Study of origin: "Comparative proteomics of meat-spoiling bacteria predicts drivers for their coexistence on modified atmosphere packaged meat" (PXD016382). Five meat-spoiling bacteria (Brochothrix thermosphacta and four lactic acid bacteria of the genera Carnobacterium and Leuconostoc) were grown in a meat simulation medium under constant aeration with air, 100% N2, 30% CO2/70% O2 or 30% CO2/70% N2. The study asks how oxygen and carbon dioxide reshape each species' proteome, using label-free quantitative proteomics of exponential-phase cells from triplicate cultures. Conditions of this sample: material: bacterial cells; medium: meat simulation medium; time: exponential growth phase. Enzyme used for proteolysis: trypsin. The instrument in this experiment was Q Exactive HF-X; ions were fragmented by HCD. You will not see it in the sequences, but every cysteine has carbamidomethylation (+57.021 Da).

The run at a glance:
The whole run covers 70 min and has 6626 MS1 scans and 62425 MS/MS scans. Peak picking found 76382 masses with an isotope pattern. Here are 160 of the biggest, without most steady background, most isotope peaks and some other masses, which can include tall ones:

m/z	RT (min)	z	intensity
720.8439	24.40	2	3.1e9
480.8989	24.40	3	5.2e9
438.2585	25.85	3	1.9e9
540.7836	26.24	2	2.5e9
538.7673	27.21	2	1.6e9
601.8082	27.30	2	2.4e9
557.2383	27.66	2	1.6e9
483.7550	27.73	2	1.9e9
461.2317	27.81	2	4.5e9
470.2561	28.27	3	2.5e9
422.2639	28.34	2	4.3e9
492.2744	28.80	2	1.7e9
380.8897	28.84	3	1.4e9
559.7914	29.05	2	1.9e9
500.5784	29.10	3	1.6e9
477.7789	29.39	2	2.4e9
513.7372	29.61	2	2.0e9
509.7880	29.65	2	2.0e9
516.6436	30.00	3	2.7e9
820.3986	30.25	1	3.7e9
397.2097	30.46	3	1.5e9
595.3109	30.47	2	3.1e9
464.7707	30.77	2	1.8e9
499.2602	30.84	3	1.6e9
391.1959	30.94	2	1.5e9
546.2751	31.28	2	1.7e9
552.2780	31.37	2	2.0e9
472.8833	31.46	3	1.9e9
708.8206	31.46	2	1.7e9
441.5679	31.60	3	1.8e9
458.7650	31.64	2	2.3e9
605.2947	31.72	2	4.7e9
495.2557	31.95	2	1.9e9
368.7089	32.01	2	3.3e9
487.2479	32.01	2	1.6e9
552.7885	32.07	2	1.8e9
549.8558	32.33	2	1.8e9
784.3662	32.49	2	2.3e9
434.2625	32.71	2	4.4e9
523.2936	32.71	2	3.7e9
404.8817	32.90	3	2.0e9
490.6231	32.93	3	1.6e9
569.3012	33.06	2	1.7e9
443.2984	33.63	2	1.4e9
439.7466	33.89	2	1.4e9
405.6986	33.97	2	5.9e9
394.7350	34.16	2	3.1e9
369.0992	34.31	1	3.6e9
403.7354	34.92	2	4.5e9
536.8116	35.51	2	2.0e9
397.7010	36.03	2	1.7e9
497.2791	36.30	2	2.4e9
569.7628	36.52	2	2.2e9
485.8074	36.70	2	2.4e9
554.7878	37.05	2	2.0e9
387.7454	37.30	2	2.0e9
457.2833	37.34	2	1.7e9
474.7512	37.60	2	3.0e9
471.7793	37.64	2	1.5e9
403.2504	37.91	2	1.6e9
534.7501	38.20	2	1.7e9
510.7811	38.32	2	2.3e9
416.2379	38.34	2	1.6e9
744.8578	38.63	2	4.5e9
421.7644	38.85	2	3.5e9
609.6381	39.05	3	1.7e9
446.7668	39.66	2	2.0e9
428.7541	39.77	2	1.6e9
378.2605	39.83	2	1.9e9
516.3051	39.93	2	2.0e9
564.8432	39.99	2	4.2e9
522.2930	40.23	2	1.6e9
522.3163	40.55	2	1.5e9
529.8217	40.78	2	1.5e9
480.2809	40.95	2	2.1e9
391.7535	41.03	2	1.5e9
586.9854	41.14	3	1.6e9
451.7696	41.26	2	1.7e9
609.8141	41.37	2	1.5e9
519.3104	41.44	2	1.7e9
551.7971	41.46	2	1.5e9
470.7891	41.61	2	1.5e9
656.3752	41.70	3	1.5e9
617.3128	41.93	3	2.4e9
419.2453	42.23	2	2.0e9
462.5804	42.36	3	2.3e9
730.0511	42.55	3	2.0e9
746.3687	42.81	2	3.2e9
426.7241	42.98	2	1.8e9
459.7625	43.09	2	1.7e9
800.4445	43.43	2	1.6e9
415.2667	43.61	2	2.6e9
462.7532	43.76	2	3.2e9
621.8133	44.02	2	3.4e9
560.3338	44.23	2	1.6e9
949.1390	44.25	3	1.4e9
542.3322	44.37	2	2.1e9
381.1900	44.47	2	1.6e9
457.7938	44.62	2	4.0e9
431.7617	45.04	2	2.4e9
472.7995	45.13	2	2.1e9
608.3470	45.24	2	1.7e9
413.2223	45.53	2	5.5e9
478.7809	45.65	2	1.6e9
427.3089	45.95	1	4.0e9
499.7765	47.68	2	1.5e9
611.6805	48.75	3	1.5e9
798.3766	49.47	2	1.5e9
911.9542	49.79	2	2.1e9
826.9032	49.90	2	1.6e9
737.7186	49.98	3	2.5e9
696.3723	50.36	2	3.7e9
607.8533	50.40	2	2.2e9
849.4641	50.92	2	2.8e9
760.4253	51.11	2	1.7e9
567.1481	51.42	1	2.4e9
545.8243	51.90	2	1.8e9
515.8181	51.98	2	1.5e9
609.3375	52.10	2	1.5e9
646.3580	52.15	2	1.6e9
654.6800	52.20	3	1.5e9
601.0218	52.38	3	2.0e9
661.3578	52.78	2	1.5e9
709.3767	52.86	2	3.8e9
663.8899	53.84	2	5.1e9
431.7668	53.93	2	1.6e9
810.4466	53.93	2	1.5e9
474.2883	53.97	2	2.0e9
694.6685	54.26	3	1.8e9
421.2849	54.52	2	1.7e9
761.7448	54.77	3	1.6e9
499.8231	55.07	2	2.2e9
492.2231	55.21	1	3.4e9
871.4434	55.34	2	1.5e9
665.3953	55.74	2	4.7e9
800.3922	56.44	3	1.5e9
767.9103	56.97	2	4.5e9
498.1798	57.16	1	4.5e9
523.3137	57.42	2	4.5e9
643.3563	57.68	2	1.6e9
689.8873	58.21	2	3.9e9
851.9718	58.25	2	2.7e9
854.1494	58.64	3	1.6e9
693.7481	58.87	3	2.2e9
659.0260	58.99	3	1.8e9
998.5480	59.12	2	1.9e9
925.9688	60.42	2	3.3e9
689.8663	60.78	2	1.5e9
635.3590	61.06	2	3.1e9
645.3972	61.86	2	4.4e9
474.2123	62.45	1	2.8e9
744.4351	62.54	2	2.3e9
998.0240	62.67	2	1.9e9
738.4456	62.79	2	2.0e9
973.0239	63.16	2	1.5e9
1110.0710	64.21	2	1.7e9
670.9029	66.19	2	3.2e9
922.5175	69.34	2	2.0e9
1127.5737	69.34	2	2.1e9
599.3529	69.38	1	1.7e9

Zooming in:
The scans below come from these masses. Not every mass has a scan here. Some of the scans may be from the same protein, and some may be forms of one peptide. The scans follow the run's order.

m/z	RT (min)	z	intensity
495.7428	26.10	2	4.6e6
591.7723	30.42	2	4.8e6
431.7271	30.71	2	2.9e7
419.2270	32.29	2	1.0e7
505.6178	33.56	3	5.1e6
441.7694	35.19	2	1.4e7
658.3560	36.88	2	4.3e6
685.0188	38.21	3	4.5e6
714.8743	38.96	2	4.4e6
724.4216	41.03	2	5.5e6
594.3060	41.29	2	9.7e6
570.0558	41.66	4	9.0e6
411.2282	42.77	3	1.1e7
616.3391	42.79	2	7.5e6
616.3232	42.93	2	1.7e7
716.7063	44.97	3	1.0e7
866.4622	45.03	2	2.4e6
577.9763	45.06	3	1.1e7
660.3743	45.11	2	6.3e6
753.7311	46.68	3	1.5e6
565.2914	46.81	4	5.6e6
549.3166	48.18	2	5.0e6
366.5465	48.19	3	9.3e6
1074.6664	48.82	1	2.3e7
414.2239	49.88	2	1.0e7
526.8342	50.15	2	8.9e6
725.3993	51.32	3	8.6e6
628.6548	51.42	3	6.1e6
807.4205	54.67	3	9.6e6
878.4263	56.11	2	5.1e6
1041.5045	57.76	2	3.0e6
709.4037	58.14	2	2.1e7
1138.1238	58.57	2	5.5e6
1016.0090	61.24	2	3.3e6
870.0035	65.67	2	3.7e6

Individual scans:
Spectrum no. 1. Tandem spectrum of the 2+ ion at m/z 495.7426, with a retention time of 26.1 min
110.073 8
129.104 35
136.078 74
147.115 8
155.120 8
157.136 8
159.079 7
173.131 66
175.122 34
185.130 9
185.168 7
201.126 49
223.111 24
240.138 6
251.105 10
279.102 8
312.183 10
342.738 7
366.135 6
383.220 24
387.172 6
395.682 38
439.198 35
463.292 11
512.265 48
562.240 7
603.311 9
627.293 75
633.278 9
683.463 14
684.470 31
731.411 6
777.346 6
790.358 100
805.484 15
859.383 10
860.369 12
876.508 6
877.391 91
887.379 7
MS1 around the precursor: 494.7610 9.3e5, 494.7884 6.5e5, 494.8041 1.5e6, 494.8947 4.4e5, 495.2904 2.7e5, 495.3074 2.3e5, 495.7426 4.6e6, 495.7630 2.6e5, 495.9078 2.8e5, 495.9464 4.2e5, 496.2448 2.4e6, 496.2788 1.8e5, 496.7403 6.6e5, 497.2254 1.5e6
Proposed peptide: LSYDEAHR
Certainty: 0.99
Assigned peaks:
| m/z | ion |
|---|---|
| 175.122 | y1 |
| 312.183 | y2 |
| 383.220 | y3 |
| 512.265 | y4 |
| 627.293 | y5 |
| 790.358 | y6 |
| 395.682 | y6^2+ |
| 877.391 | y7 |
| 439.198 | y7^2+ |
| 201.126 | b2 |
| 387.172 | y6-NH3^2+ |
| 859.383 | y7-H2O |
| 860.369 | y7-NH3 |
| 173.131 | a2 |
| 223.111 | internal SY-CO |
| 251.105 | internal SY |
| 279.102 | internal YD |
| 366.135 | internal SYD |
| 110.073 | immonium H |
| 136.078 | immonium Y |

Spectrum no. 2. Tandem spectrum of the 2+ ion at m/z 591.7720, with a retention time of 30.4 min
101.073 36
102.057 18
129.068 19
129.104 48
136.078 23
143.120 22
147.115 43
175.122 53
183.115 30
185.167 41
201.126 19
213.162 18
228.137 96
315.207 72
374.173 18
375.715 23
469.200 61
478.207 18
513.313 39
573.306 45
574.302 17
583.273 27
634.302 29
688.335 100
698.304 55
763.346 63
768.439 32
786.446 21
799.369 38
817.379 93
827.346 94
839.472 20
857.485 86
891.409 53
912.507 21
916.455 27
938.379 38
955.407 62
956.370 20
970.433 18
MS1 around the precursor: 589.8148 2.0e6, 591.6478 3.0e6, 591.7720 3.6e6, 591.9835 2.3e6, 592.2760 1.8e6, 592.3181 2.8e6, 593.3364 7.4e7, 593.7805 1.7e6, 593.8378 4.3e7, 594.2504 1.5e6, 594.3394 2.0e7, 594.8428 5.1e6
Proposed peptide: GAVQEDNFM(ox)R
Certainty: 0.99
Assigned peaks:
| m/z | ion |
|---|---|
| 175.122 | y1 |
| 583.273 | y4 |
| 698.304 | y5 |
| 827.346 | y6 |
| 955.407 | y7 |
| 478.207 | y7^2+ |
| 129.068 | b2 |
| 228.137 | b3 |
| 634.302 | y5-CH4SO |
| 763.346 | y6-CH4SO |
| 891.409 | y7-CH4SO |
| 938.379 | y7-NH3 |
| 469.200 | y7-H2O^2+ |
| 101.073 | a2 |
| 102.057 | immonium E |

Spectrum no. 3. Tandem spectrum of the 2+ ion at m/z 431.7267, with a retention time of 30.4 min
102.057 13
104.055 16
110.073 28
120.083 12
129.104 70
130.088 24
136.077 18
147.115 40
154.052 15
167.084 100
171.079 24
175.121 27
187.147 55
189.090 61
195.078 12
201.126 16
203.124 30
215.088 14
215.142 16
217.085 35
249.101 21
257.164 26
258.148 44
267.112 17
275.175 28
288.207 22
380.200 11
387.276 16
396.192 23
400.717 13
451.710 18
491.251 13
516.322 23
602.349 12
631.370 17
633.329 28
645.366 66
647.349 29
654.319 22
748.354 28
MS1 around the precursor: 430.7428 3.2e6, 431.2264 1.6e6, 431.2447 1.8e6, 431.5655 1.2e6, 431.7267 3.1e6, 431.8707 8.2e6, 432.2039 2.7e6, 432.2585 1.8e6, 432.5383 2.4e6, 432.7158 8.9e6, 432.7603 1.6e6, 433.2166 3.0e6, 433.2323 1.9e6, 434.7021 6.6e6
Proposed peptide: SEEEVLR at M+1
Certainty: 0.98
Assigned peaks:
| m/z | ion |
|---|---|
| 175.121 | y1 |
| 288.207 | y2 |
| 387.276 | y3 |
| 516.322 | y4 |
| 645.366 | y5 |
| 217.085 | b2 |
| 189.090 | a2 |
| 102.057 | immonium E |

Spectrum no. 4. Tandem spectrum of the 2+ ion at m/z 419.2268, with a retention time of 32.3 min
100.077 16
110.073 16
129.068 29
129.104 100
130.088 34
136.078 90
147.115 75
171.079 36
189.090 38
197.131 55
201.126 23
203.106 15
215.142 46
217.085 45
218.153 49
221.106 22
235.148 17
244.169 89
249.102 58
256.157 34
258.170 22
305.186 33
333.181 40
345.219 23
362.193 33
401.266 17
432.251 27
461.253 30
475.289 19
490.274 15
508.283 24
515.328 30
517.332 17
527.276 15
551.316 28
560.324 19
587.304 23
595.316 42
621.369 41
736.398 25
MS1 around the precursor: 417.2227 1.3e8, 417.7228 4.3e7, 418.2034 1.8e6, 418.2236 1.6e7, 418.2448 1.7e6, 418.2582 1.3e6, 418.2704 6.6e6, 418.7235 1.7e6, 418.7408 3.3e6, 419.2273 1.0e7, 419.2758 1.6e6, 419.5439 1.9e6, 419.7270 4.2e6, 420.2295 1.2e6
Proposed peptide: TDLYTPK
Certainty: 0.99
Assigned peaks:
| m/z | ion |
|---|---|
| 147.115 | y1 |
| 244.169 | y2 |
| 345.219 | y3 |
| 508.283 | y4 |
| 621.369 | y5 |
| 736.398 | y6 |
| 217.085 | b2 |
| 129.104 | y1-H2O |
| 130.088 | y1-NH3 |
| 490.274 | y4-H2O |
| 189.090 | a2 |
| 136.078 | immonium Y |

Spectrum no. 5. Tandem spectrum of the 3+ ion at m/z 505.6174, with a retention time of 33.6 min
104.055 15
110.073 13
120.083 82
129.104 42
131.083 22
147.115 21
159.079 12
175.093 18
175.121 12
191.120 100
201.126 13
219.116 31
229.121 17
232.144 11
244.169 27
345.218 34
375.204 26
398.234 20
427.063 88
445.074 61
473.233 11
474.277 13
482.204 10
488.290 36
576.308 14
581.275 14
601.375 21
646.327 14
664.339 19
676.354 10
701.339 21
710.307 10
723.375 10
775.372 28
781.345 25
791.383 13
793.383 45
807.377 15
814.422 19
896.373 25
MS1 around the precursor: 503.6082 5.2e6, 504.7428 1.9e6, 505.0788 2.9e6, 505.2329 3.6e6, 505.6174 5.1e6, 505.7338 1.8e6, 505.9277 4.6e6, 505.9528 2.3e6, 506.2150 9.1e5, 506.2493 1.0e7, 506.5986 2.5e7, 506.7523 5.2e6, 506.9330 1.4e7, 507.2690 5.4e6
Proposed peptide: AKKEEAEQLLAER
Certainty: 0.90
Assigned peaks:
| m/z | ion |
|---|---|
| 175.121 | y1 |
| 375.204 | y3 |
| 488.290 | y4 |
| 601.375 | y5 |

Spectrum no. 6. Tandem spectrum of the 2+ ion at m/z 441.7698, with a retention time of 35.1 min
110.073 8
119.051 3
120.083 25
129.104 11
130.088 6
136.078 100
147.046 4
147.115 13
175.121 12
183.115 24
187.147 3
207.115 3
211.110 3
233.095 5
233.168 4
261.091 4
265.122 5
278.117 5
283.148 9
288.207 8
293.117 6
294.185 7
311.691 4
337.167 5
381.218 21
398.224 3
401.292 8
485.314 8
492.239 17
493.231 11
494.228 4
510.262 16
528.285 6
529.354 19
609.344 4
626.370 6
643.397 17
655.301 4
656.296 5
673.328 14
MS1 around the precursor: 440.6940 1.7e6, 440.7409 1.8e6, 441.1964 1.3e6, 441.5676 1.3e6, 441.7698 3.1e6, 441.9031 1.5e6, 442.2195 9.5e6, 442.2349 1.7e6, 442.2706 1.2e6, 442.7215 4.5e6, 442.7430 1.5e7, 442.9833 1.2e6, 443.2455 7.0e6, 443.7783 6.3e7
Proposed peptide: FLHPQLK
Certainty: 0.90
Assigned peaks:
| m/z | ion |
|---|---|
| 147.115 | y1 |
| 485.314 | y4 |
| 311.691 | y5^2+ |
| 398.224 | b3 |
| 130.088 | y1-NH3 |
| 233.168 | a2 |
| 110.073 | immonium H |
| 120.083 | immonium F |

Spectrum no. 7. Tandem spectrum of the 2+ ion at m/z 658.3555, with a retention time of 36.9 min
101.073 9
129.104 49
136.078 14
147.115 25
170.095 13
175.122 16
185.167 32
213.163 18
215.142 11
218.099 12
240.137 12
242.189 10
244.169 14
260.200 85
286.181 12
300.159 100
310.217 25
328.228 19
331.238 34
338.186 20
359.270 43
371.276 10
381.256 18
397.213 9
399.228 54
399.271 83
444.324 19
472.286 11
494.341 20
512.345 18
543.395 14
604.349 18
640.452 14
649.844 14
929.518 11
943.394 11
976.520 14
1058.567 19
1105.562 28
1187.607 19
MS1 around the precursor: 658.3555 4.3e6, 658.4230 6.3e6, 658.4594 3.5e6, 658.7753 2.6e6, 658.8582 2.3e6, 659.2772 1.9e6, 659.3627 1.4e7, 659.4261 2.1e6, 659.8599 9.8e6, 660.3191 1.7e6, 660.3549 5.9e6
Proposed peptide: KEEAEQLLAER
Certainty: 0.90
Assigned peaks:
| m/z | ion |
|---|---|
| 175.122 | y1 |
| 929.518 | y8 |
| 1058.567 | y9 |
| 1187.607 | y10 |
| 240.137 | b2-H2O |
| 649.844 | p-NH3^2+ |

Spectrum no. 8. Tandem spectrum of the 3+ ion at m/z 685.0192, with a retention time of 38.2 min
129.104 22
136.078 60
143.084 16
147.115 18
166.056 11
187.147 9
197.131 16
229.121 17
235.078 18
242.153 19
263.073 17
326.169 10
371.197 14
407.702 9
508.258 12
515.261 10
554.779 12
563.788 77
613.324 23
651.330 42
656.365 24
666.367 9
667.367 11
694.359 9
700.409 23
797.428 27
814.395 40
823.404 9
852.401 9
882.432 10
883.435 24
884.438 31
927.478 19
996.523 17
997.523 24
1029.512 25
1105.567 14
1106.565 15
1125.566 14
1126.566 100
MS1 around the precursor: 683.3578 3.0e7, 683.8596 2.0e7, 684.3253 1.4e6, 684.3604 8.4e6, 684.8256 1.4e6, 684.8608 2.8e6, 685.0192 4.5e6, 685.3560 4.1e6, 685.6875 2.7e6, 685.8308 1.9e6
Proposed peptide: GHLTNQYLPPVEEHYQK
Certainty: 0.90
Assigned peaks:
| m/z | ion |
|---|---|
| 147.115 | y1 |
| 1029.512 | y8 |
| 515.261 | y8^2+ |
| 1126.566 | y9 |
| 563.788 | y9^2+ |
| 651.330 | b6 |
| 326.169 | b6^2+ |
| 814.395 | b7 |
| 407.702 | b7^2+ |
| 927.478 | b8 |
| 129.104 | y1-H2O |
| 554.779 | y9-H2O^2+ |
| 197.131 | internal PV |
| 229.121 | internal VE |
| 136.078 | immonium Y |

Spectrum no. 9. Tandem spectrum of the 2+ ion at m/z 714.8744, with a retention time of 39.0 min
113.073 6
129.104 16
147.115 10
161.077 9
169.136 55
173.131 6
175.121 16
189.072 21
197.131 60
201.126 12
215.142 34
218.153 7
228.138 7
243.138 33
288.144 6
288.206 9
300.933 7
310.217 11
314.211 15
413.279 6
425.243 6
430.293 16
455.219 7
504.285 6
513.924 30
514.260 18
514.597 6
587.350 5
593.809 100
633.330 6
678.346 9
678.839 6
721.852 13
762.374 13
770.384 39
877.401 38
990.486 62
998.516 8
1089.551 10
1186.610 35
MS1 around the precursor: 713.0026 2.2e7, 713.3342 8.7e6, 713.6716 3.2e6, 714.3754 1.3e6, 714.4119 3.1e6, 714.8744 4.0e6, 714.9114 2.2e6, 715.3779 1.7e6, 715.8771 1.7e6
Proposed peptide: IEPVIDEEANTAK
Certainty: 0.99
Assigned peaks:
| m/z | ion |
|---|---|
| 147.115 | y1 |
| 218.153 | y2 |
| 504.285 | y5 |
| 633.330 | y6 |
| 762.374 | y7 |
| 877.401 | y8 |
| 990.486 | y9 |
| 1089.551 | y10 |
| 1186.610 | y11 |
| 593.809 | y11^2+ |
| 243.138 | b2 |
| 129.104 | y1-H2O |
| 201.126 | y2-NH3 |
| 215.142 | a2 |
| 169.136 | internal PV-CO |
| 197.131 | internal PV |
| 310.217 | internal PVI |
| 425.243 | internal PVID |

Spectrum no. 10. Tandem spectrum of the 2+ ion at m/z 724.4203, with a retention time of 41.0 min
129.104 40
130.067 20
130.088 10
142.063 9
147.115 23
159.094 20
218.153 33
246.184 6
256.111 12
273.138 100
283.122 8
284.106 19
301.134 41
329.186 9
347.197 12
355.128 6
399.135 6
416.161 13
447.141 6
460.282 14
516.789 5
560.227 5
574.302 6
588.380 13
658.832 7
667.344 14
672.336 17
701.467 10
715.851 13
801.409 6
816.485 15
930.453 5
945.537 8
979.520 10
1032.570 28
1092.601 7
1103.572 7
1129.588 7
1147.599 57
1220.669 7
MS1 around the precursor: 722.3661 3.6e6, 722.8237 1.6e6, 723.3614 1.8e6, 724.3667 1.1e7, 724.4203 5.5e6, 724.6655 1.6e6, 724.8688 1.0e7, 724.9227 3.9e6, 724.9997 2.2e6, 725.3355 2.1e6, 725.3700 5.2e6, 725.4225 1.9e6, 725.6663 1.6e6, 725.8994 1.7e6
Proposed peptide: KVQLYVENEVVK
Certainty: 0.90
Assigned peaks:
| m/z | ion |
|---|---|
| 147.115 | y1 |
| 246.184 | y2 |
| 979.520 | y8 |
| 1092.601 | y9 |
| 1220.669 | y10 |
| 1103.572 | b9 |
| 129.104 | y1-H2O |
| 130.088 | y1-NH3 |
Further peaks fit a co-eluting peptide: NWDSEDIKIEAK (2+), giving y2 218.153, b2 301.134, y3 347.197, b3 416.161, y4 460.282, y5 588.380, y6 701.467, y8 945.537, y9 1032.570, y10 1147.599

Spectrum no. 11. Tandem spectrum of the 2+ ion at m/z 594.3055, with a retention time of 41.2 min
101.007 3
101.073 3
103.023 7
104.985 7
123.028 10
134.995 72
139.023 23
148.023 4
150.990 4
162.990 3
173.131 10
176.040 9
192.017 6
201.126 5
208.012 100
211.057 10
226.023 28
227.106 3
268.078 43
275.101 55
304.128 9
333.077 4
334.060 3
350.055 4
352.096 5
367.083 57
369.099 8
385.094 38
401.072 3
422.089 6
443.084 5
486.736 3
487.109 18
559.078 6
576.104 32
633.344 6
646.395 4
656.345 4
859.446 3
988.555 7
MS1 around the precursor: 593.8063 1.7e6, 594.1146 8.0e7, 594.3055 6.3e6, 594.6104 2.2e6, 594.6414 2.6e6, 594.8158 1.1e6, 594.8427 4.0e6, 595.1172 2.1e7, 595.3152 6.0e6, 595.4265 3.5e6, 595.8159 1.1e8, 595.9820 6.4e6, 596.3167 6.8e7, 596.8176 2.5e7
Proposed peptide: EEAEQLLAER
Certainty: 0.60
Assigned peaks: -

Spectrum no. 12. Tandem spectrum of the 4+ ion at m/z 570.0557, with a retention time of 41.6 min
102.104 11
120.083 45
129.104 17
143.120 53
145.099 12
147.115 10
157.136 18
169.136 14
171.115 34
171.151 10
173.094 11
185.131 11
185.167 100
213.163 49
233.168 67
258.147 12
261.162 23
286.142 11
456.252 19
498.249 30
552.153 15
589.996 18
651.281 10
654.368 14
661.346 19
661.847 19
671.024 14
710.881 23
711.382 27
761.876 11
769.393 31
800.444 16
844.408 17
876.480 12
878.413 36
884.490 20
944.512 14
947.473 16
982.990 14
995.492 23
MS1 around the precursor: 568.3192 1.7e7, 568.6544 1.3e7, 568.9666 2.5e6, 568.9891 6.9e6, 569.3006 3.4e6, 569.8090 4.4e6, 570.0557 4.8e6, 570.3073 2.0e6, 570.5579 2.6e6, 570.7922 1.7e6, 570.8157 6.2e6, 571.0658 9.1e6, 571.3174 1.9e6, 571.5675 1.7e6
Proposed peptide: LVVATGNVHYLNPEDSTYRK at M+1
Certainty: 0.90
Assigned peaks:
| m/z | ion |
|---|---|
| 147.115 | y1 |
| 654.368 | y5 |
| 769.393 | y6 |
| 995.492 | y8 |
| 498.249 | y8^2+ |
| 761.876 | y12^2+ |
| 947.473 | y16^2+ |
| 982.990 | y17^2+ |
| 213.163 | b2 |
| 129.104 | y1-H2O |
| 185.167 | a2 |

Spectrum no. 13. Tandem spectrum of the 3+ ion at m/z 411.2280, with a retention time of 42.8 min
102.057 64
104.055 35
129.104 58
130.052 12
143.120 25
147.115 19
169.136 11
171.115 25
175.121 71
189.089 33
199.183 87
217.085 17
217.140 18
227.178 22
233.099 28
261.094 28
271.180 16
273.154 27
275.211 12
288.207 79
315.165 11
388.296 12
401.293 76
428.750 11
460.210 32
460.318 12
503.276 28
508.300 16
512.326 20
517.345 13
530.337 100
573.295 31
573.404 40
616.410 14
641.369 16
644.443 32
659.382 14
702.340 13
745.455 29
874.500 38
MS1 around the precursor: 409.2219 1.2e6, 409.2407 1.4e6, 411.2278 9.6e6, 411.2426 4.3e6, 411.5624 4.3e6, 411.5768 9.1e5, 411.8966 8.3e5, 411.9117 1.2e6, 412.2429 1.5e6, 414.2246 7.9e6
Proposed peptide: SEKDLEEIIR
Certainty: 0.99
Assigned peaks:
| m/z | ion |
|---|---|
| 175.121 | y1 |
| 288.207 | y2 |
| 401.293 | y3 |
| 530.337 | y4 |
| 659.382 | y5 |
| 508.300 | y8^2+ |
| 217.085 | b2 |
| 460.210 | b4 |
| 573.295 | b5 |
| 702.340 | b6 |
| 271.180 | y2-NH3 |
| 512.326 | y4-H2O |
| 641.369 | y5-H2O |
| 189.089 | a2 |
| 102.057 | immonium E |
Further peaks fit a co-eluting peptide: LIMEEVELKK (3+), giving y1 147.115, b2 227.178, y2 275.211, y3 388.296, y4 517.345, y5 616.410, y6 745.455, y7 874.500

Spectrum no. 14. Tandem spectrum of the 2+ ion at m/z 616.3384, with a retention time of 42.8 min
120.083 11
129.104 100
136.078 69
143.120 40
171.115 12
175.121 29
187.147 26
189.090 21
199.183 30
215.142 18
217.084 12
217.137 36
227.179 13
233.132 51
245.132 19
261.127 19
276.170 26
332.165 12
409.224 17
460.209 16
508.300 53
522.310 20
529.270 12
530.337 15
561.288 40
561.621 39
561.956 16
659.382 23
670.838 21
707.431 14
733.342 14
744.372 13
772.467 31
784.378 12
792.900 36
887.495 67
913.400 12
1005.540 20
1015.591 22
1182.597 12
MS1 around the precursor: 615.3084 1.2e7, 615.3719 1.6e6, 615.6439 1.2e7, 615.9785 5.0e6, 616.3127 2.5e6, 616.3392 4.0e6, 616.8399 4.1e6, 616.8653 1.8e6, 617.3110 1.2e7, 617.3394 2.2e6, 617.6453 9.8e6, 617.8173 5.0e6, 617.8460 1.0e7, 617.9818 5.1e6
The same neutral mass as scan 13, at another charge and at about the same time. The peaks in common include scan 13's b2, b4, y1, y4, y5 and y8^2+.
Proposed peptide: SEKDLEEIIR
Certainty: 0.99
Assigned peaks:
| m/z | ion |
|---|---|
| 175.121 | y1 |
| 530.337 | y4 |
| 659.382 | y5 |
| 772.467 | y6 |
| 887.495 | y7 |
| 1015.591 | y8 |
| 508.300 | y8^2+ |
| 217.084 | b2 |
| 460.209 | b4 |
| 189.090 | a2 |

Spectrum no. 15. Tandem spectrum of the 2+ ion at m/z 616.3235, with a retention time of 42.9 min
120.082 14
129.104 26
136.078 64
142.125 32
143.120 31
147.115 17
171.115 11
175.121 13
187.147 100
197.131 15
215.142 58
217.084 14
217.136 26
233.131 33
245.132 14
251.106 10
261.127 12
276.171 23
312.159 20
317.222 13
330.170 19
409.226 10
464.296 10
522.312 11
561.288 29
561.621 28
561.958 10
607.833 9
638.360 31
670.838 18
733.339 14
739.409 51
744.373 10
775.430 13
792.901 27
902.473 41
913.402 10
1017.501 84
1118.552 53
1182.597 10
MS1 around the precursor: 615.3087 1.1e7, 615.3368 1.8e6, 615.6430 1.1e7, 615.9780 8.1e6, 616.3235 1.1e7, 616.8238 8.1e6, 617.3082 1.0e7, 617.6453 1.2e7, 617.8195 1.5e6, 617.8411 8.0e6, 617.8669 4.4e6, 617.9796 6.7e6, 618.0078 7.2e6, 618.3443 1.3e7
Proposed peptide: ITDYTSSFAVK
Certainty: 0.99
Assigned peaks:
| m/z | ion |
|---|---|
| 147.115 | y1 |
| 317.222 | y3 |
| 464.296 | y4 |
| 638.360 | y6 |
| 739.409 | y7 |
| 902.473 | y8 |
| 1017.501 | y9 |
| 1118.552 | y10 |
| 215.142 | b2 |
| 330.170 | b3 |
| 129.104 | y1-H2O |
| 197.131 | b2-H2O |
| 312.159 | b3-H2O |
| 187.147 | a2 |
| 143.120 | internal AV-CO |
| 171.115 | internal AV |
| 217.084 | internal TD |
| 120.082 | immonium F |
| 136.078 | immonium Y |

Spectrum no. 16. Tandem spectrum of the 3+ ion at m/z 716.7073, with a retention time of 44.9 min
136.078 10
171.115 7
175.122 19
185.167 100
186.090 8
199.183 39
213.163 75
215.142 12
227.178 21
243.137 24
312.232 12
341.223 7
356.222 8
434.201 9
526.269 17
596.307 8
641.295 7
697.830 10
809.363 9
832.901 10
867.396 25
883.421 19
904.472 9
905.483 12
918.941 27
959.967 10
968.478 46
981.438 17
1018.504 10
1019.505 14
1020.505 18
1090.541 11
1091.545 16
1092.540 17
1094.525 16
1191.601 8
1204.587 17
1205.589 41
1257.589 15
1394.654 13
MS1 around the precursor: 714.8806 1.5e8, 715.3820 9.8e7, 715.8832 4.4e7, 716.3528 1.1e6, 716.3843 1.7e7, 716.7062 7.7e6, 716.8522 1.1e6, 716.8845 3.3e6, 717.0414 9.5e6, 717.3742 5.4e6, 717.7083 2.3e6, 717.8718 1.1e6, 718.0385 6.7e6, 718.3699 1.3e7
Proposed peptide: LVVATGNVHYLNPEDSTYR
Certainty: 0.99
Assigned peaks:
| m/z | ion |
|---|---|
| 175.122 | y1 |
| 526.269 | y4 |
| 641.295 | y5 |
| 867.396 | y7 |
| 434.201 | y7^2+ |
| 981.438 | y8 |
| 1094.525 | y9 |
| 1257.589 | y10 |
| 1394.654 | y11 |
| 697.830 | y11^2+ |
| 832.901 | y14^2+ |
| 883.421 | y15^2+ |
| 918.941 | y16^2+ |
| 968.478 | y17^2+ |
| 213.163 | b2 |
| 312.232 | b3 |
| 959.967 | y17-NH3^2+ |
| 185.167 | a2 |
| 171.115 | internal VA |
| 136.078 | immonium Y |

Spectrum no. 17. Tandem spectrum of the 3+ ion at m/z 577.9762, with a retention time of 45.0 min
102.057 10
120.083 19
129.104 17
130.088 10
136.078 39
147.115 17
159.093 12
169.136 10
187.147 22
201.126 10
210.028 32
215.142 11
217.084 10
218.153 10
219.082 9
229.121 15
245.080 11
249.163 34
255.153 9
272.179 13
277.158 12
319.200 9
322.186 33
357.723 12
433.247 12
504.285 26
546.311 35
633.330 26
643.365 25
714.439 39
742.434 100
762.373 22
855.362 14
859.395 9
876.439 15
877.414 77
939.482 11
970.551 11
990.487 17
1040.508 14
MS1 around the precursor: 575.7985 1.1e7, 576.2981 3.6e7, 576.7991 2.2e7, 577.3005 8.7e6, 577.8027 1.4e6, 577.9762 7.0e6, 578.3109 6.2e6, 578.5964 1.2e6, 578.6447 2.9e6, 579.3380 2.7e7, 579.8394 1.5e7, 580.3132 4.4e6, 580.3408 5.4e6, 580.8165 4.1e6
Compared with scan 9, this peptide measures about 303.17 Da heavier. Recurring here: that scan's y1, y2, y5, y6, y7 and y9. Shifted by that mass: scan 9's b2 to 546.311 (b4 here).
Proposed peptide: FRIEPVIDEEANTAK
Certainty: 0.99
Assigned peaks:
| m/z | ion |
|---|---|
| 147.115 | y1 |
| 218.153 | y2 |
| 319.200 | y3 |
| 433.247 | y4 |
| 504.285 | y5 |
| 633.330 | y6 |
| 762.373 | y7 |
| 990.487 | y9 |
| 546.311 | b4 |
| 643.365 | b5 |
| 322.186 | b5^2+ |
| 742.434 | b6 |
| 970.551 | b8 |
| 129.104 | y1-H2O |
| 130.088 | y1-NH3 |
| 201.126 | y2-NH3 |
| 859.395 | y8-H2O |
| 714.439 | a6 |
| 217.084 | internal DE-CO |
| 229.121 | internal ID |
| 245.080 | internal DE |
| 102.057 | immonium E |
| 120.083 | immonium F |

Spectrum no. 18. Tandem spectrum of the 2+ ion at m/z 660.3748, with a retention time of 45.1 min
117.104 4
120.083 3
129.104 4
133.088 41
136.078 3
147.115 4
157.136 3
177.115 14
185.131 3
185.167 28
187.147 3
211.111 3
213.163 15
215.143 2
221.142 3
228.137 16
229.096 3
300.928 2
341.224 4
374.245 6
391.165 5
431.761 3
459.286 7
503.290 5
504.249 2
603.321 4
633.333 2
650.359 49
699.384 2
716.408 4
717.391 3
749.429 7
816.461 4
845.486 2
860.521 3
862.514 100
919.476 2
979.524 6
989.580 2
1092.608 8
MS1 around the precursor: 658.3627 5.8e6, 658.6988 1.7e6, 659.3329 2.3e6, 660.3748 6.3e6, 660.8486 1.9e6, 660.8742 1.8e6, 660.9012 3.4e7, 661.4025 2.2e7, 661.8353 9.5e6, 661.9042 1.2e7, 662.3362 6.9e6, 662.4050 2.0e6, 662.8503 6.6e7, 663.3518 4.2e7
Against scan 10, the neutral mass is about 128.09 Da lighter. Recurring here: that scan's y1, y8 and y9.
Proposed peptide: VQLYVENEVVK
Certainty: 0.90
Assigned peaks:
| m/z | ion |
|---|---|
| 147.115 | y1 |
| 717.391 | y6 |
| 816.461 | y7 |
| 979.524 | y8 |
| 1092.608 | y9 |
| 228.137 | b2 |
| 341.224 | b3 |
| 129.104 | y1-H2O |
| 699.384 | y6-H2O |
| 211.111 | b2-NH3 |
| 136.078 | immonium Y |

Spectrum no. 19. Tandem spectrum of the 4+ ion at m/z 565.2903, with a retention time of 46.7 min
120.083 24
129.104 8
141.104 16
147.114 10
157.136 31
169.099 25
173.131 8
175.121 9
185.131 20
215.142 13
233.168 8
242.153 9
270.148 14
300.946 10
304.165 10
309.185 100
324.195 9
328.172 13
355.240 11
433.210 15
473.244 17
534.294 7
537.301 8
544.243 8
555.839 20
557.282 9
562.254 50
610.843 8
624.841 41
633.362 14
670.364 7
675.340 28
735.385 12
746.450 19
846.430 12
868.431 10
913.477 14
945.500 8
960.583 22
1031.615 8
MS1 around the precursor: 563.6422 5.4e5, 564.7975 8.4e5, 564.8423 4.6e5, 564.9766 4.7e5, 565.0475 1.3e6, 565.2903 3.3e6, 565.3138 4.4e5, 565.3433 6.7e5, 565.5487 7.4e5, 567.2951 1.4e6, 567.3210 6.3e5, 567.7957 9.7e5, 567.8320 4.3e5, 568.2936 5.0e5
Proposed peptide: AINDKEEIKPMAEIIEEER at M+1
Certainty: 0.50
Alternative assignments: AIN(deam)DKEEIKPMAEIIEEER (confidence 0.15)
Assigned peaks for the leading candidate:
| m/z | ion |
|---|---|
| 175.121 | y1 |
| 304.165 | y2 |
| 433.210 | y3 |
| 562.254 | y4 |
| 675.340 | y5 |
| 185.131 | b2 |
| 913.477 | b8 |
| 735.385 | b13^2+ |
| 544.243 | y4-H2O |
| 157.136 | a2 |

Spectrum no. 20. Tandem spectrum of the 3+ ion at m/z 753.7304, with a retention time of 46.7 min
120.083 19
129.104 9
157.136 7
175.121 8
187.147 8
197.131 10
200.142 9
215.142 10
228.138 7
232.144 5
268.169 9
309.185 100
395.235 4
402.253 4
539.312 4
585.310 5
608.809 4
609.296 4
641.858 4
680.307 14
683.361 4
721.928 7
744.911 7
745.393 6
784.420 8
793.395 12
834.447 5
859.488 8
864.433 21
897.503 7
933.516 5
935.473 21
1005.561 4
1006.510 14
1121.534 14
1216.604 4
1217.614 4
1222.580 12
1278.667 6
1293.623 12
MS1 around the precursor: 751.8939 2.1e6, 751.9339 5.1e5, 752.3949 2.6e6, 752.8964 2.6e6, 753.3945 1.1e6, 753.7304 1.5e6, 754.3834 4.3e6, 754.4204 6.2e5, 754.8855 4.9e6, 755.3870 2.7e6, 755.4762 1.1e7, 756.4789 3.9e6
Proposed peptide: AINDKEEIKPMAEIIEEER at M+2
Certainty: 0.25
Assigned peaks:
| m/z | ion |
|---|---|
| 175.121 | y1 |
| 1216.604 | y10 |
| 608.809 | y10^2+ |
| 157.136 | a2 |
| 1217.614 | y10 isotope |

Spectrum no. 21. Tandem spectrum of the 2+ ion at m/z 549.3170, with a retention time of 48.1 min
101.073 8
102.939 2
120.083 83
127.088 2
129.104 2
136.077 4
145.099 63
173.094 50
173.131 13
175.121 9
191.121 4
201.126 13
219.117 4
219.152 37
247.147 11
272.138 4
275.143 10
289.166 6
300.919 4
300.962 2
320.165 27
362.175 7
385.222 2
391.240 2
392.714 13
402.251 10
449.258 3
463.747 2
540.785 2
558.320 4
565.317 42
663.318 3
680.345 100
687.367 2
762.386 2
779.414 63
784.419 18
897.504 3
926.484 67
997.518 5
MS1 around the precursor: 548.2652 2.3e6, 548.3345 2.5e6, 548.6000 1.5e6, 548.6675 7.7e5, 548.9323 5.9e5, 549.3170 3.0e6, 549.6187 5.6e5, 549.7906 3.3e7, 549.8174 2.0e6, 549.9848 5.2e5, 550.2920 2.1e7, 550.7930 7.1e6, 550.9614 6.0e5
Proposed peptide: SILPEVHFR
Certainty: 0.99
Assigned peaks:
| m/z | ion |
|---|---|
| 175.121 | y1 |
| 558.320 | y4 |
| 687.367 | y5 |
| 784.419 | y6 |
| 392.714 | y6^2+ |
| 897.504 | y7 |
| 449.258 | y7^2+ |
| 201.126 | b2 |
| 173.131 | a2 |
| 120.083 | immonium F |
Further peaks fit a co-eluting peptide: TAFVDYLNR (2+), giving b2 173.094, y2 289.166, b3 320.165, y3 402.251, y4 565.317, y5 680.345, y6 779.414, y7 926.484, y8 997.518

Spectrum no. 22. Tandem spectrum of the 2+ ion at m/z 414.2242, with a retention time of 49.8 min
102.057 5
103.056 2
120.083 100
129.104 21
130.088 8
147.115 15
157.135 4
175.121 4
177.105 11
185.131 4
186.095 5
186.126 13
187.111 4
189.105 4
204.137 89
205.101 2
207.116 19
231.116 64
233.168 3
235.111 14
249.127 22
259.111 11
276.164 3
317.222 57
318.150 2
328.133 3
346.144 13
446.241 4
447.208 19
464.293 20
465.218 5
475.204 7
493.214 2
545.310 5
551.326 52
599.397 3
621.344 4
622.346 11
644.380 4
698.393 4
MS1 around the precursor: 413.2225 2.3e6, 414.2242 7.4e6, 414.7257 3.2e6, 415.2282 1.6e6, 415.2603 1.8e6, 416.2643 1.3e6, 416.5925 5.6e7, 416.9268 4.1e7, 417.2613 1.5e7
Proposed peptide: EFSFLGK
Certainty: 0.99
Assigned peaks:
| m/z | ion |
|---|---|
| 147.115 | y1 |
| 204.137 | y2 |
| 317.222 | y3 |
| 464.293 | y4 |
| 551.326 | y5 |
| 276.164 | y5^2+ |
| 698.393 | y6 |
| 129.104 | y1-H2O |
| 130.088 | y1-NH3 |
| 186.126 | y2-H2O |
| 187.111 | y2-NH3 |
| 259.111 | b2-H2O |
| 346.144 | b3-H2O |
| 493.214 | b4-H2O |
| 102.057 | a1 |
| 249.127 | a2 |
| 207.116 | internal FS-CO |
| 235.111 | internal FS |
| 120.083 | immonium F |

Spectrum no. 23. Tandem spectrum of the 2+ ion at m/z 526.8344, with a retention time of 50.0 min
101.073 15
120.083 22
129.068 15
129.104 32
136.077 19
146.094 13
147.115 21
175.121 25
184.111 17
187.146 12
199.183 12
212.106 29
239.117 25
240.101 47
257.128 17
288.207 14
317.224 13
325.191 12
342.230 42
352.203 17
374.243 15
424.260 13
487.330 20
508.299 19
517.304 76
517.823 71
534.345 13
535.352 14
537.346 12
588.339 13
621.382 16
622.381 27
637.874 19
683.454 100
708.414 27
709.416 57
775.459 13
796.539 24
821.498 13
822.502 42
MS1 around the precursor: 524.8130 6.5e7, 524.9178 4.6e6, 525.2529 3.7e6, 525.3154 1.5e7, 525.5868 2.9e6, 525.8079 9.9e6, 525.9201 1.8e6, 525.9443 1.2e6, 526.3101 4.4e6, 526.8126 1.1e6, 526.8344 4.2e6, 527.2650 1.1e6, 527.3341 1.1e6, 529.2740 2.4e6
Proposed peptide: QQLPVLNLK
Certainty: 0.99
Assigned peaks:
| m/z | ion |
|---|---|
| 147.115 | y1 |
| 374.243 | y3 |
| 487.330 | y4 |
| 683.454 | y6 |
| 342.230 | y6^2+ |
| 796.539 | y7 |
| 257.128 | b2 |
| 129.104 | y1-H2O |
| 239.117 | b2-H2O |
| 240.101 | b2-NH3 |
| 352.203 | b3-H2O |
| 775.459 | b7-H2O |
| 101.073 | a1 |
| 517.823 | p-H2O^2+ |
| 424.260 | internal PVLN |
| 537.346 | internal PVLNL |

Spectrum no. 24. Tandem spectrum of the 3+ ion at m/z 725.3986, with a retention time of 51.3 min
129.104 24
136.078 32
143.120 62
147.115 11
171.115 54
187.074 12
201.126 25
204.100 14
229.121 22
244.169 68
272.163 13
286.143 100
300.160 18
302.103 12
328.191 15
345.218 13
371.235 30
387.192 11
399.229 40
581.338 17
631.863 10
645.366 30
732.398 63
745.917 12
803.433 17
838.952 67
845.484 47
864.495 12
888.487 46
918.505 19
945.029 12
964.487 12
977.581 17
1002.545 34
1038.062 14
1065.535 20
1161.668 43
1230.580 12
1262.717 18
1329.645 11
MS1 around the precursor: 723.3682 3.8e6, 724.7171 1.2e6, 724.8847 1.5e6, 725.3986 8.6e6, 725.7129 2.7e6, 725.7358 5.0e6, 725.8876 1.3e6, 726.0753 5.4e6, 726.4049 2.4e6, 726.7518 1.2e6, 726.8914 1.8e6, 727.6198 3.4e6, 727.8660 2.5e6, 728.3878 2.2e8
Against scan 4, this peptide measures about 1336.73 Da heavier. The peaks in common include that scan's y1, y2 and y3.
Proposed peptide: VADLVADDITPVKTDLYTPK
Certainty: 0.98
Assigned peaks:
| m/z | ion |
|---|---|
| 147.115 | y1 |
| 244.169 | y2 |
| 345.218 | y3 |
| 1161.668 | y10 |
| 581.338 | y10^2+ |
| 1262.717 | y11 |
| 631.863 | y11^2+ |
| 745.917 | y13^2+ |
| 803.433 | y14^2+ |
| 838.952 | y15^2+ |
| 888.487 | y16^2+ |
| 945.029 | y17^2+ |
| 1002.545 | y18^2+ |
| 1038.062 | y19^2+ |
| 171.115 | b2 |
| 286.143 | b3 |
| 399.229 | b4 |
| 129.104 | y1-H2O |
| 328.191 | y3-NH3 |
| 143.120 | a2 |
| 371.235 | a4 |
| 187.074 | internal AD |
| 201.126 | internal DL-CO |
| 229.121 | internal DL |
| 300.160 | internal ADL |
| 302.103 | internal ADD |
| 136.078 | immonium Y |

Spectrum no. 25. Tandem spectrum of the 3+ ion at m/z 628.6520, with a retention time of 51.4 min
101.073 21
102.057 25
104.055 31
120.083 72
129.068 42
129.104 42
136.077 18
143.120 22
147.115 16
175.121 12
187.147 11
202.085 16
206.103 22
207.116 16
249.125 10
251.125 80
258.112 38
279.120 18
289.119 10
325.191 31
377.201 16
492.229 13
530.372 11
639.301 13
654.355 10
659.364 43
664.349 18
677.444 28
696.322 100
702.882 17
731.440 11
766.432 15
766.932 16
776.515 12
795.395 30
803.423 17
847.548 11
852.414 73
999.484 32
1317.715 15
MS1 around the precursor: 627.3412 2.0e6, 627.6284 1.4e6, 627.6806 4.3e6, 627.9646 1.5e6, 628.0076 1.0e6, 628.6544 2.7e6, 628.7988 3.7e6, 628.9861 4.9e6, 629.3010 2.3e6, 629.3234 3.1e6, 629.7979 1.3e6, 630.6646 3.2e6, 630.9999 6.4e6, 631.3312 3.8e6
Proposed peptide: MFSNSPEDEAVFAALKK
Certainty: 0.99
Assigned peaks:
| m/z | ion |
|---|---|
| 147.115 | y1 |
| 530.372 | y5 |
| 677.444 | y6 |
| 776.515 | y7 |
| 847.548 | y8 |
| 1317.715 | y12 |
| 659.364 | y12^2+ |
| 702.882 | y13^2+ |
| 803.423 | y15^2+ |
| 279.120 | b2 |
| 129.104 | y1-H2O |
| 251.125 | a2 |
| 289.119 | internal SNS |
| 102.057 | immonium E |
| 104.055 | immonium M |
| 120.083 | immonium F |
Further peaks fit a co-eluting peptide: GAEFGVGFDMAR (2+), giving b2 129.068, y1 175.121, b3 258.112, y3 377.201, y4 492.229, y5 639.301, y6 696.322, y7 795.395, y8 852.414, y9 999.484

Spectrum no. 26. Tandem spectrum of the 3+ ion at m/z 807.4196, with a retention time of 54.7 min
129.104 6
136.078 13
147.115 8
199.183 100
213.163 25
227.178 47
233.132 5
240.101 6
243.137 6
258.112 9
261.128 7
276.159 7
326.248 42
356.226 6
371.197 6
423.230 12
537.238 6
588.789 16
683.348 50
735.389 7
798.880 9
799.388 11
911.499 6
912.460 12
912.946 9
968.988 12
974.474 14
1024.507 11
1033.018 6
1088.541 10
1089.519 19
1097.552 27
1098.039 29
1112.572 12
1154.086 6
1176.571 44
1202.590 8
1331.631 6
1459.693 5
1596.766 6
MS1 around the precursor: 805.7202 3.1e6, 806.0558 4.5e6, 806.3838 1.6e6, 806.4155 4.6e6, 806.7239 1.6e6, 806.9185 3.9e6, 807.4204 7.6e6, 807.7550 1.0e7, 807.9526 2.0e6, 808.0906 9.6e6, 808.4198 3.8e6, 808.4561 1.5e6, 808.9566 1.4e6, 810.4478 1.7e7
Proposed peptide: LLEQINLHQELDYQPYFEK
Certainty: 0.99
Assigned peaks:
| m/z | ion |
|---|---|
| 147.115 | y1 |
| 276.159 | y2 |
| 423.230 | y3 |
| 683.348 | y5 |
| 974.474 | y7 |
| 1202.590 | y9 |
| 1331.631 | y10 |
| 1459.693 | y11 |
| 1596.766 | y12 |
| 798.880 | y12^2+ |
| 968.988 | y15^2+ |
| 1033.018 | y16^2+ |
| 1154.086 | y18^2+ |
| 227.178 | b2 |
| 356.226 | b3 |
| 129.104 | y1-H2O |
| 1024.507 | y16-NH3^2+ |
| 1088.541 | y17-H2O^2+ |
| 199.183 | a2 |
| 233.132 | internal PY-CO |
| 240.101 | internal EQ-H2O |
| 243.137 | internal LE |
| 258.112 | internal EQ |
| 261.128 | internal PY |
| 371.197 | internal LEQ |
| 537.238 | internal PYFE |
| 136.078 | immonium Y |
| 799.388 | y12^2+ isotope |

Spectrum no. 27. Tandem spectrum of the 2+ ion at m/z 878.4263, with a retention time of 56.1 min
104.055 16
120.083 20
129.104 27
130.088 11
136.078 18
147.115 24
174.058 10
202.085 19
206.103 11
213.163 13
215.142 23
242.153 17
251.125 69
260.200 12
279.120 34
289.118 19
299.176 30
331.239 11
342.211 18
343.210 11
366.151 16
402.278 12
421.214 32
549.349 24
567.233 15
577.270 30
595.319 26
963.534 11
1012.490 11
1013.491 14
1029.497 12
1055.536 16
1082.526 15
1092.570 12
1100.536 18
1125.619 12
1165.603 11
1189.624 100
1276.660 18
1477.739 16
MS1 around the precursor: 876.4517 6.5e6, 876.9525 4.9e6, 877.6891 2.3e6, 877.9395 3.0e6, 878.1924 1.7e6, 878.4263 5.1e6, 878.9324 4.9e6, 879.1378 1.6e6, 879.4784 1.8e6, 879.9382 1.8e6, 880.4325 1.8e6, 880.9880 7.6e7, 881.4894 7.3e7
Against scan 25, this peptide measures about 128.10 Da lighter. The peaks in common include scan 25's b2 and y1. Shifted by that mass, divided by the ion's charge: scan 25's y5 to 402.278 (y4 here), y6 to 549.349 (y5 here), y12 to 1189.624 (y11 here), y12^2+ to 595.319 (y11^2+ here).
Proposed peptide: MFSNSPEDEAVFAALK
Certainty: 0.99
Assigned peaks:
| m/z | ion |
|---|---|
| 147.115 | y1 |
| 260.200 | y2 |
| 331.239 | y3 |
| 402.278 | y4 |
| 549.349 | y5 |
| 963.534 | y9 |
| 1092.570 | y10 |
| 1189.624 | y11 |
| 595.319 | y11^2+ |
| 1276.660 | y12 |
| 1477.739 | y14 |
| 279.120 | b2 |
| 366.151 | b3 |
| 567.233 | b5 |
| 129.104 | y1-H2O |
| 130.088 | y1-NH3 |
| 251.125 | a2 |
| 202.085 | internal SN |
| 289.118 | internal SNS |
| 104.055 | immonium M |
| 120.083 | immonium F |

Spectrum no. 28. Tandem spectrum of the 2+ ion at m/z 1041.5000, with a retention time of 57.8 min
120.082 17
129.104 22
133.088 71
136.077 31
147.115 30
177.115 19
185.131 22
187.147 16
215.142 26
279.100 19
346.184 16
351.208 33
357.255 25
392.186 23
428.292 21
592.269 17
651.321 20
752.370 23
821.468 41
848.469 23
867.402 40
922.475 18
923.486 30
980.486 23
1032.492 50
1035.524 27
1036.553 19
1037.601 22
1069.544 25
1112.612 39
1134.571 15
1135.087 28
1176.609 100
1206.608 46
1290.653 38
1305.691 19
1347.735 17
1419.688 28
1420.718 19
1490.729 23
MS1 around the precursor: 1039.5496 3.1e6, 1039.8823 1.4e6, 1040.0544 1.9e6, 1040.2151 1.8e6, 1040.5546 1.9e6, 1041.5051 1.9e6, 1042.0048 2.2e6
Proposed peptide: YDIAEAENPVIDTLEM(ox)SR
Certainty: 0.99
Assigned peaks:
| m/z | ion |
|---|---|
| 651.321 | y5 |
| 752.370 | y6 |
| 867.402 | y7 |
| 980.486 | y8 |
| 1176.609 | y10 |
| 1290.653 | y11 |
| 1419.688 | y12 |
| 1490.729 | y13 |
| 279.100 | b2 |
| 392.186 | b3 |
| 592.269 | b5 |
| 1112.612 | y10-CH4SO |
| 1032.492 | p-H2O^2+ |
| 136.077 | immonium Y |

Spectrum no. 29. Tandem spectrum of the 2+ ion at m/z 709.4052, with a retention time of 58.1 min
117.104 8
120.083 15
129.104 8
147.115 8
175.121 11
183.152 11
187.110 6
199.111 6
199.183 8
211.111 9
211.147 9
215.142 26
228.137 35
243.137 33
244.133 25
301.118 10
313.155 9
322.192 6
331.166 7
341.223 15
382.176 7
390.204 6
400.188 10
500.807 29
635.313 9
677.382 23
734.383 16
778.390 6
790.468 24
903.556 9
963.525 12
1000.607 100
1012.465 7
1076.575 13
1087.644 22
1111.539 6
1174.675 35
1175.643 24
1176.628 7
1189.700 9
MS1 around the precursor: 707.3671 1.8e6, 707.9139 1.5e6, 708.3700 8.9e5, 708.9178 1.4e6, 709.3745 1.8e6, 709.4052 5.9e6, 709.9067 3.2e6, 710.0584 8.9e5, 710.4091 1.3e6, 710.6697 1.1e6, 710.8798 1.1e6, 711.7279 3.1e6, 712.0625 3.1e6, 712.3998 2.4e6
Proposed peptide: SGVSSPIINQLFR
Certainty: 0.99
Assigned peaks:
| m/z | ion |
|---|---|
| 175.121 | y1 |
| 322.192 | y2 |
| 677.382 | y5 |
| 790.468 | y6 |
| 903.556 | y7 |
| 1000.607 | y8 |
| 500.807 | y8^2+ |
| 1087.644 | y9 |
| 1174.675 | y10 |
| 244.133 | b3 |
| 331.166 | b4 |
| 313.155 | b4-H2O |
| 400.188 | b5-H2O |
| 183.152 | internal PI-CO |
| 187.110 | internal VS |
| 211.147 | internal PI |
| 228.137 | internal IN |
| 341.223 | internal IIN |
| 120.083 | immonium F |

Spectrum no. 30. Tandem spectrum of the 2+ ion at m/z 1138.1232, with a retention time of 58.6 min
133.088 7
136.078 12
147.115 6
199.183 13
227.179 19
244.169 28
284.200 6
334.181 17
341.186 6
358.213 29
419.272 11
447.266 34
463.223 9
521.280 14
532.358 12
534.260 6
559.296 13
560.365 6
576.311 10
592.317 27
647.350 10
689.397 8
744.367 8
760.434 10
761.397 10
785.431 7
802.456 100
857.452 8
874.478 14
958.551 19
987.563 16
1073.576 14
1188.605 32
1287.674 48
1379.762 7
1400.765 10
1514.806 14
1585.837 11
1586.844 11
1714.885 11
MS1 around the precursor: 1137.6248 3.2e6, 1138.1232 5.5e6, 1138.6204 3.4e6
Proposed peptide: ILYGIEANIVDDGVPIAYNPK at M+1
Certainty: 0.99
Assigned peaks:
| m/z | ion |
|---|---|
| 147.115 | y1 |
| 244.169 | y2 |
| 358.213 | y3 |
| 521.280 | y4 |
| 592.317 | y5 |
| 802.456 | y7 |
| 958.551 | y9 |
| 1073.576 | y10 |
| 1188.605 | y11 |
| 1287.674 | y12 |
| 1400.765 | y13 |
| 1514.806 | y14 |
| 1585.837 | y15 |
| 1714.885 | y16 |
| 227.179 | b2 |
| 447.266 | b4 |
| 689.397 | b6 |
| 760.434 | b7 |
| 874.478 | b8 |
| 987.563 | b9 |
| 341.186 | y3-NH3 |
| 785.431 | y7-NH3 |
| 857.452 | b8-NH3 |
| 199.183 | a2 |
| 419.272 | a4 |
| 334.181 | internal LYG |
| 463.223 | internal YGIE |
| 559.296 | internal PIAYN |
| 136.078 | immonium Y |
| 1586.844 | y15 isotope |

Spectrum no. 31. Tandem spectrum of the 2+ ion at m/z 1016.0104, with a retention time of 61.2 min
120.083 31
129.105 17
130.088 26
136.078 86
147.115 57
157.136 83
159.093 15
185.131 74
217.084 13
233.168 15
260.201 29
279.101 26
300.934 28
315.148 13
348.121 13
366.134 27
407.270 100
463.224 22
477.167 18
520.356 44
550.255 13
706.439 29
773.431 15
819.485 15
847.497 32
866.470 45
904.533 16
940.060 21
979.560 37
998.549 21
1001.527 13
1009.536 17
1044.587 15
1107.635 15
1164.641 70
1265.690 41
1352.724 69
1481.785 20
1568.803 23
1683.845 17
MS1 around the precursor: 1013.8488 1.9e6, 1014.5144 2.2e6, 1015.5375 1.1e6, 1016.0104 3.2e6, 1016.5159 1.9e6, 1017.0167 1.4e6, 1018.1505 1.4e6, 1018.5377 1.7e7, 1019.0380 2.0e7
Proposed peptide: AIYDSESTGQLCWIFLK
Certainty: 0.50
Alternative assignments: AIYDSESTGQLCWIFIK (confidence 0.50)
Assigned peaks for the leading candidate:
| m/z | ion |
|---|---|
| 147.115 | y1 |
| 260.201 | y2 |
| 407.270 | y3 |
| 520.356 | y4 |
| 706.439 | y5 |
| 866.470 | y6 |
| 979.560 | y7 |
| 1164.641 | y9 |
| 1265.690 | y10 |
| 1352.724 | y11 |
| 1568.803 | y13 |
| 185.131 | b2 |
| 463.224 | b4 |
| 550.255 | b5 |
| 129.105 | y1-H2O |
| 130.088 | y1-NH3 |
| 157.136 | a2 |
| 217.084 | internal SE |
| 279.101 | internal YD |
| 348.121 | internal YDS-H2O |
| 366.134 | internal YDS |
| 120.083 | immonium F |
| 136.078 | immonium Y |
| 159.093 | immonium W |

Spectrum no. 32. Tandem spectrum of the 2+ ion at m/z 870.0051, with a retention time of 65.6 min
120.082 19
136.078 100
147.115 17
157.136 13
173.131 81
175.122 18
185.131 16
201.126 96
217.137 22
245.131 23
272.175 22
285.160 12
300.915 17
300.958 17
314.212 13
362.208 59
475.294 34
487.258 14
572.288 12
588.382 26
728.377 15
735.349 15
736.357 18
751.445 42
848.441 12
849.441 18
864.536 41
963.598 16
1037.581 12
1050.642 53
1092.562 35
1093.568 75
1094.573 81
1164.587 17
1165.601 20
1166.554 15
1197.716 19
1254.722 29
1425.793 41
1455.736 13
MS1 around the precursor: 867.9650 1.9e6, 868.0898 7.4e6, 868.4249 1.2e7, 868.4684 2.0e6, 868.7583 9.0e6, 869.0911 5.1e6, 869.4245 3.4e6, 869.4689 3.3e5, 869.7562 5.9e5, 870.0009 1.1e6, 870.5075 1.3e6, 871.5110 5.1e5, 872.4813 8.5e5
Proposed peptide: SIIGNGFSVIYLISQK
Certainty: 0.99
Assigned peaks:
| m/z | ion |
|---|---|
| 147.115 | y1 |
| 362.208 | y3 |
| 475.294 | y4 |
| 588.382 | y5 |
| 751.445 | y6 |
| 864.536 | y7 |
| 963.598 | y8 |
| 1050.642 | y9 |
| 1254.722 | y11 |
| 1425.793 | y13 |
| 201.126 | b2 |
| 314.212 | b3 |
| 173.131 | a2 |
| 285.160 | internal IGN |
| 120.082 | immonium F |
| 136.078 | immonium Y |

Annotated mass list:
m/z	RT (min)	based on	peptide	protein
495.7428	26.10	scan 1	LSYDEAHR	polC
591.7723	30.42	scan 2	GAVQEDNFM(ox)R	polC
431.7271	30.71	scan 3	SEEEVLR at M+1	polC
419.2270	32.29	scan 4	TDLYTPK	polC
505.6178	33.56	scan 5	AKKEEAEQLLAER	polC
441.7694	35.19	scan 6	FLHPQLK	polC
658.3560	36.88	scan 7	KEEAEQLLAER	polC
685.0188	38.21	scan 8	GHLTNQYLPPVEEHYQK	polC
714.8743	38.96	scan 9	IEPVIDEEANTAK	polC
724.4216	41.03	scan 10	KVQLYVENEVVK	polC
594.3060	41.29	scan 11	EEAEQLLAER (uncertain)	polC, if the peptide is right
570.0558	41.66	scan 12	LVVATGNVHYLNPEDSTYRK at M+1	polC
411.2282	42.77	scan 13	SEKDLEEIIR	polC
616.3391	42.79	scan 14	SEKDLEEIIR	polC
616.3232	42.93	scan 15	ITDYTSSFAVK	polC
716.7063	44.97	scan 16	LVVATGNVHYLNPEDSTYR	polC
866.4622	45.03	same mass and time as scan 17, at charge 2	FRIEPVIDEEANTAK	polC
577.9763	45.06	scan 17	FRIEPVIDEEANTAK	polC
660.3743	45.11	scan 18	VQLYVENEVVK	polC
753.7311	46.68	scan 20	AINDKEEIKPMAEIIEEER at M+2 (only a guess)	polC, if the peptide is right
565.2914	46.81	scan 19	AINDKEEIKPMAEIIEEER at M+1 (only a guess)	polC, if the peptide is right
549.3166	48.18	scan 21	SILPEVHFR	polC
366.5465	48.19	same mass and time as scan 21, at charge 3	SILPEVHFR	polC
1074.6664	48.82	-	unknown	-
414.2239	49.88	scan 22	EFSFLGK	polC
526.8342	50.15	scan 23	QQLPVLNLK	polC
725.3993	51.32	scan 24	VADLVADDITPVKTDLYTPK	polC
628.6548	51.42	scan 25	MFSNSPEDEAVFAALKK	polC
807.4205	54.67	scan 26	LLEQINLHQELDYQPYFEK	polC
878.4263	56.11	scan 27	MFSNSPEDEAVFAALK	polC
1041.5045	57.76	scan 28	YDIAEAENPVIDTLEM(ox)SR	polC
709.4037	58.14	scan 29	SGVSSPIINQLFR	polC
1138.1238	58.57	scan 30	ILYGIEANIVDDGVPIAYNPK at M+1	polC
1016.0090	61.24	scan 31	AIYDSESTGQLCWIFLK (I or L uncertain)	polC
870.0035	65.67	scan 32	SIIGNGFSVIYLISQK	polC

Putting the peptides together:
- Scans 1, 2, 3, 4, 5, 6, 7, 8, 9, 10, 12, 13, 14, 15, 16, 17, 18, 21, 22, 23, 24, 25, 26, 27, 28, 29, 30, 31 and 32: 28 peptides of DNA polymerase III PolC-type (polC, A0AAW9JNV0). These scans cover residues 12-30, 104-154, 160-174, 180-192, 271-298, 306-315, 400-420, 493-499, 529-553, 574-590, 717-726, 738-757, 772-780, 788-794, 808-827, 838-845 and 865-880 of its 1449 residues. Scans 11, 19 and 20 may belong here too.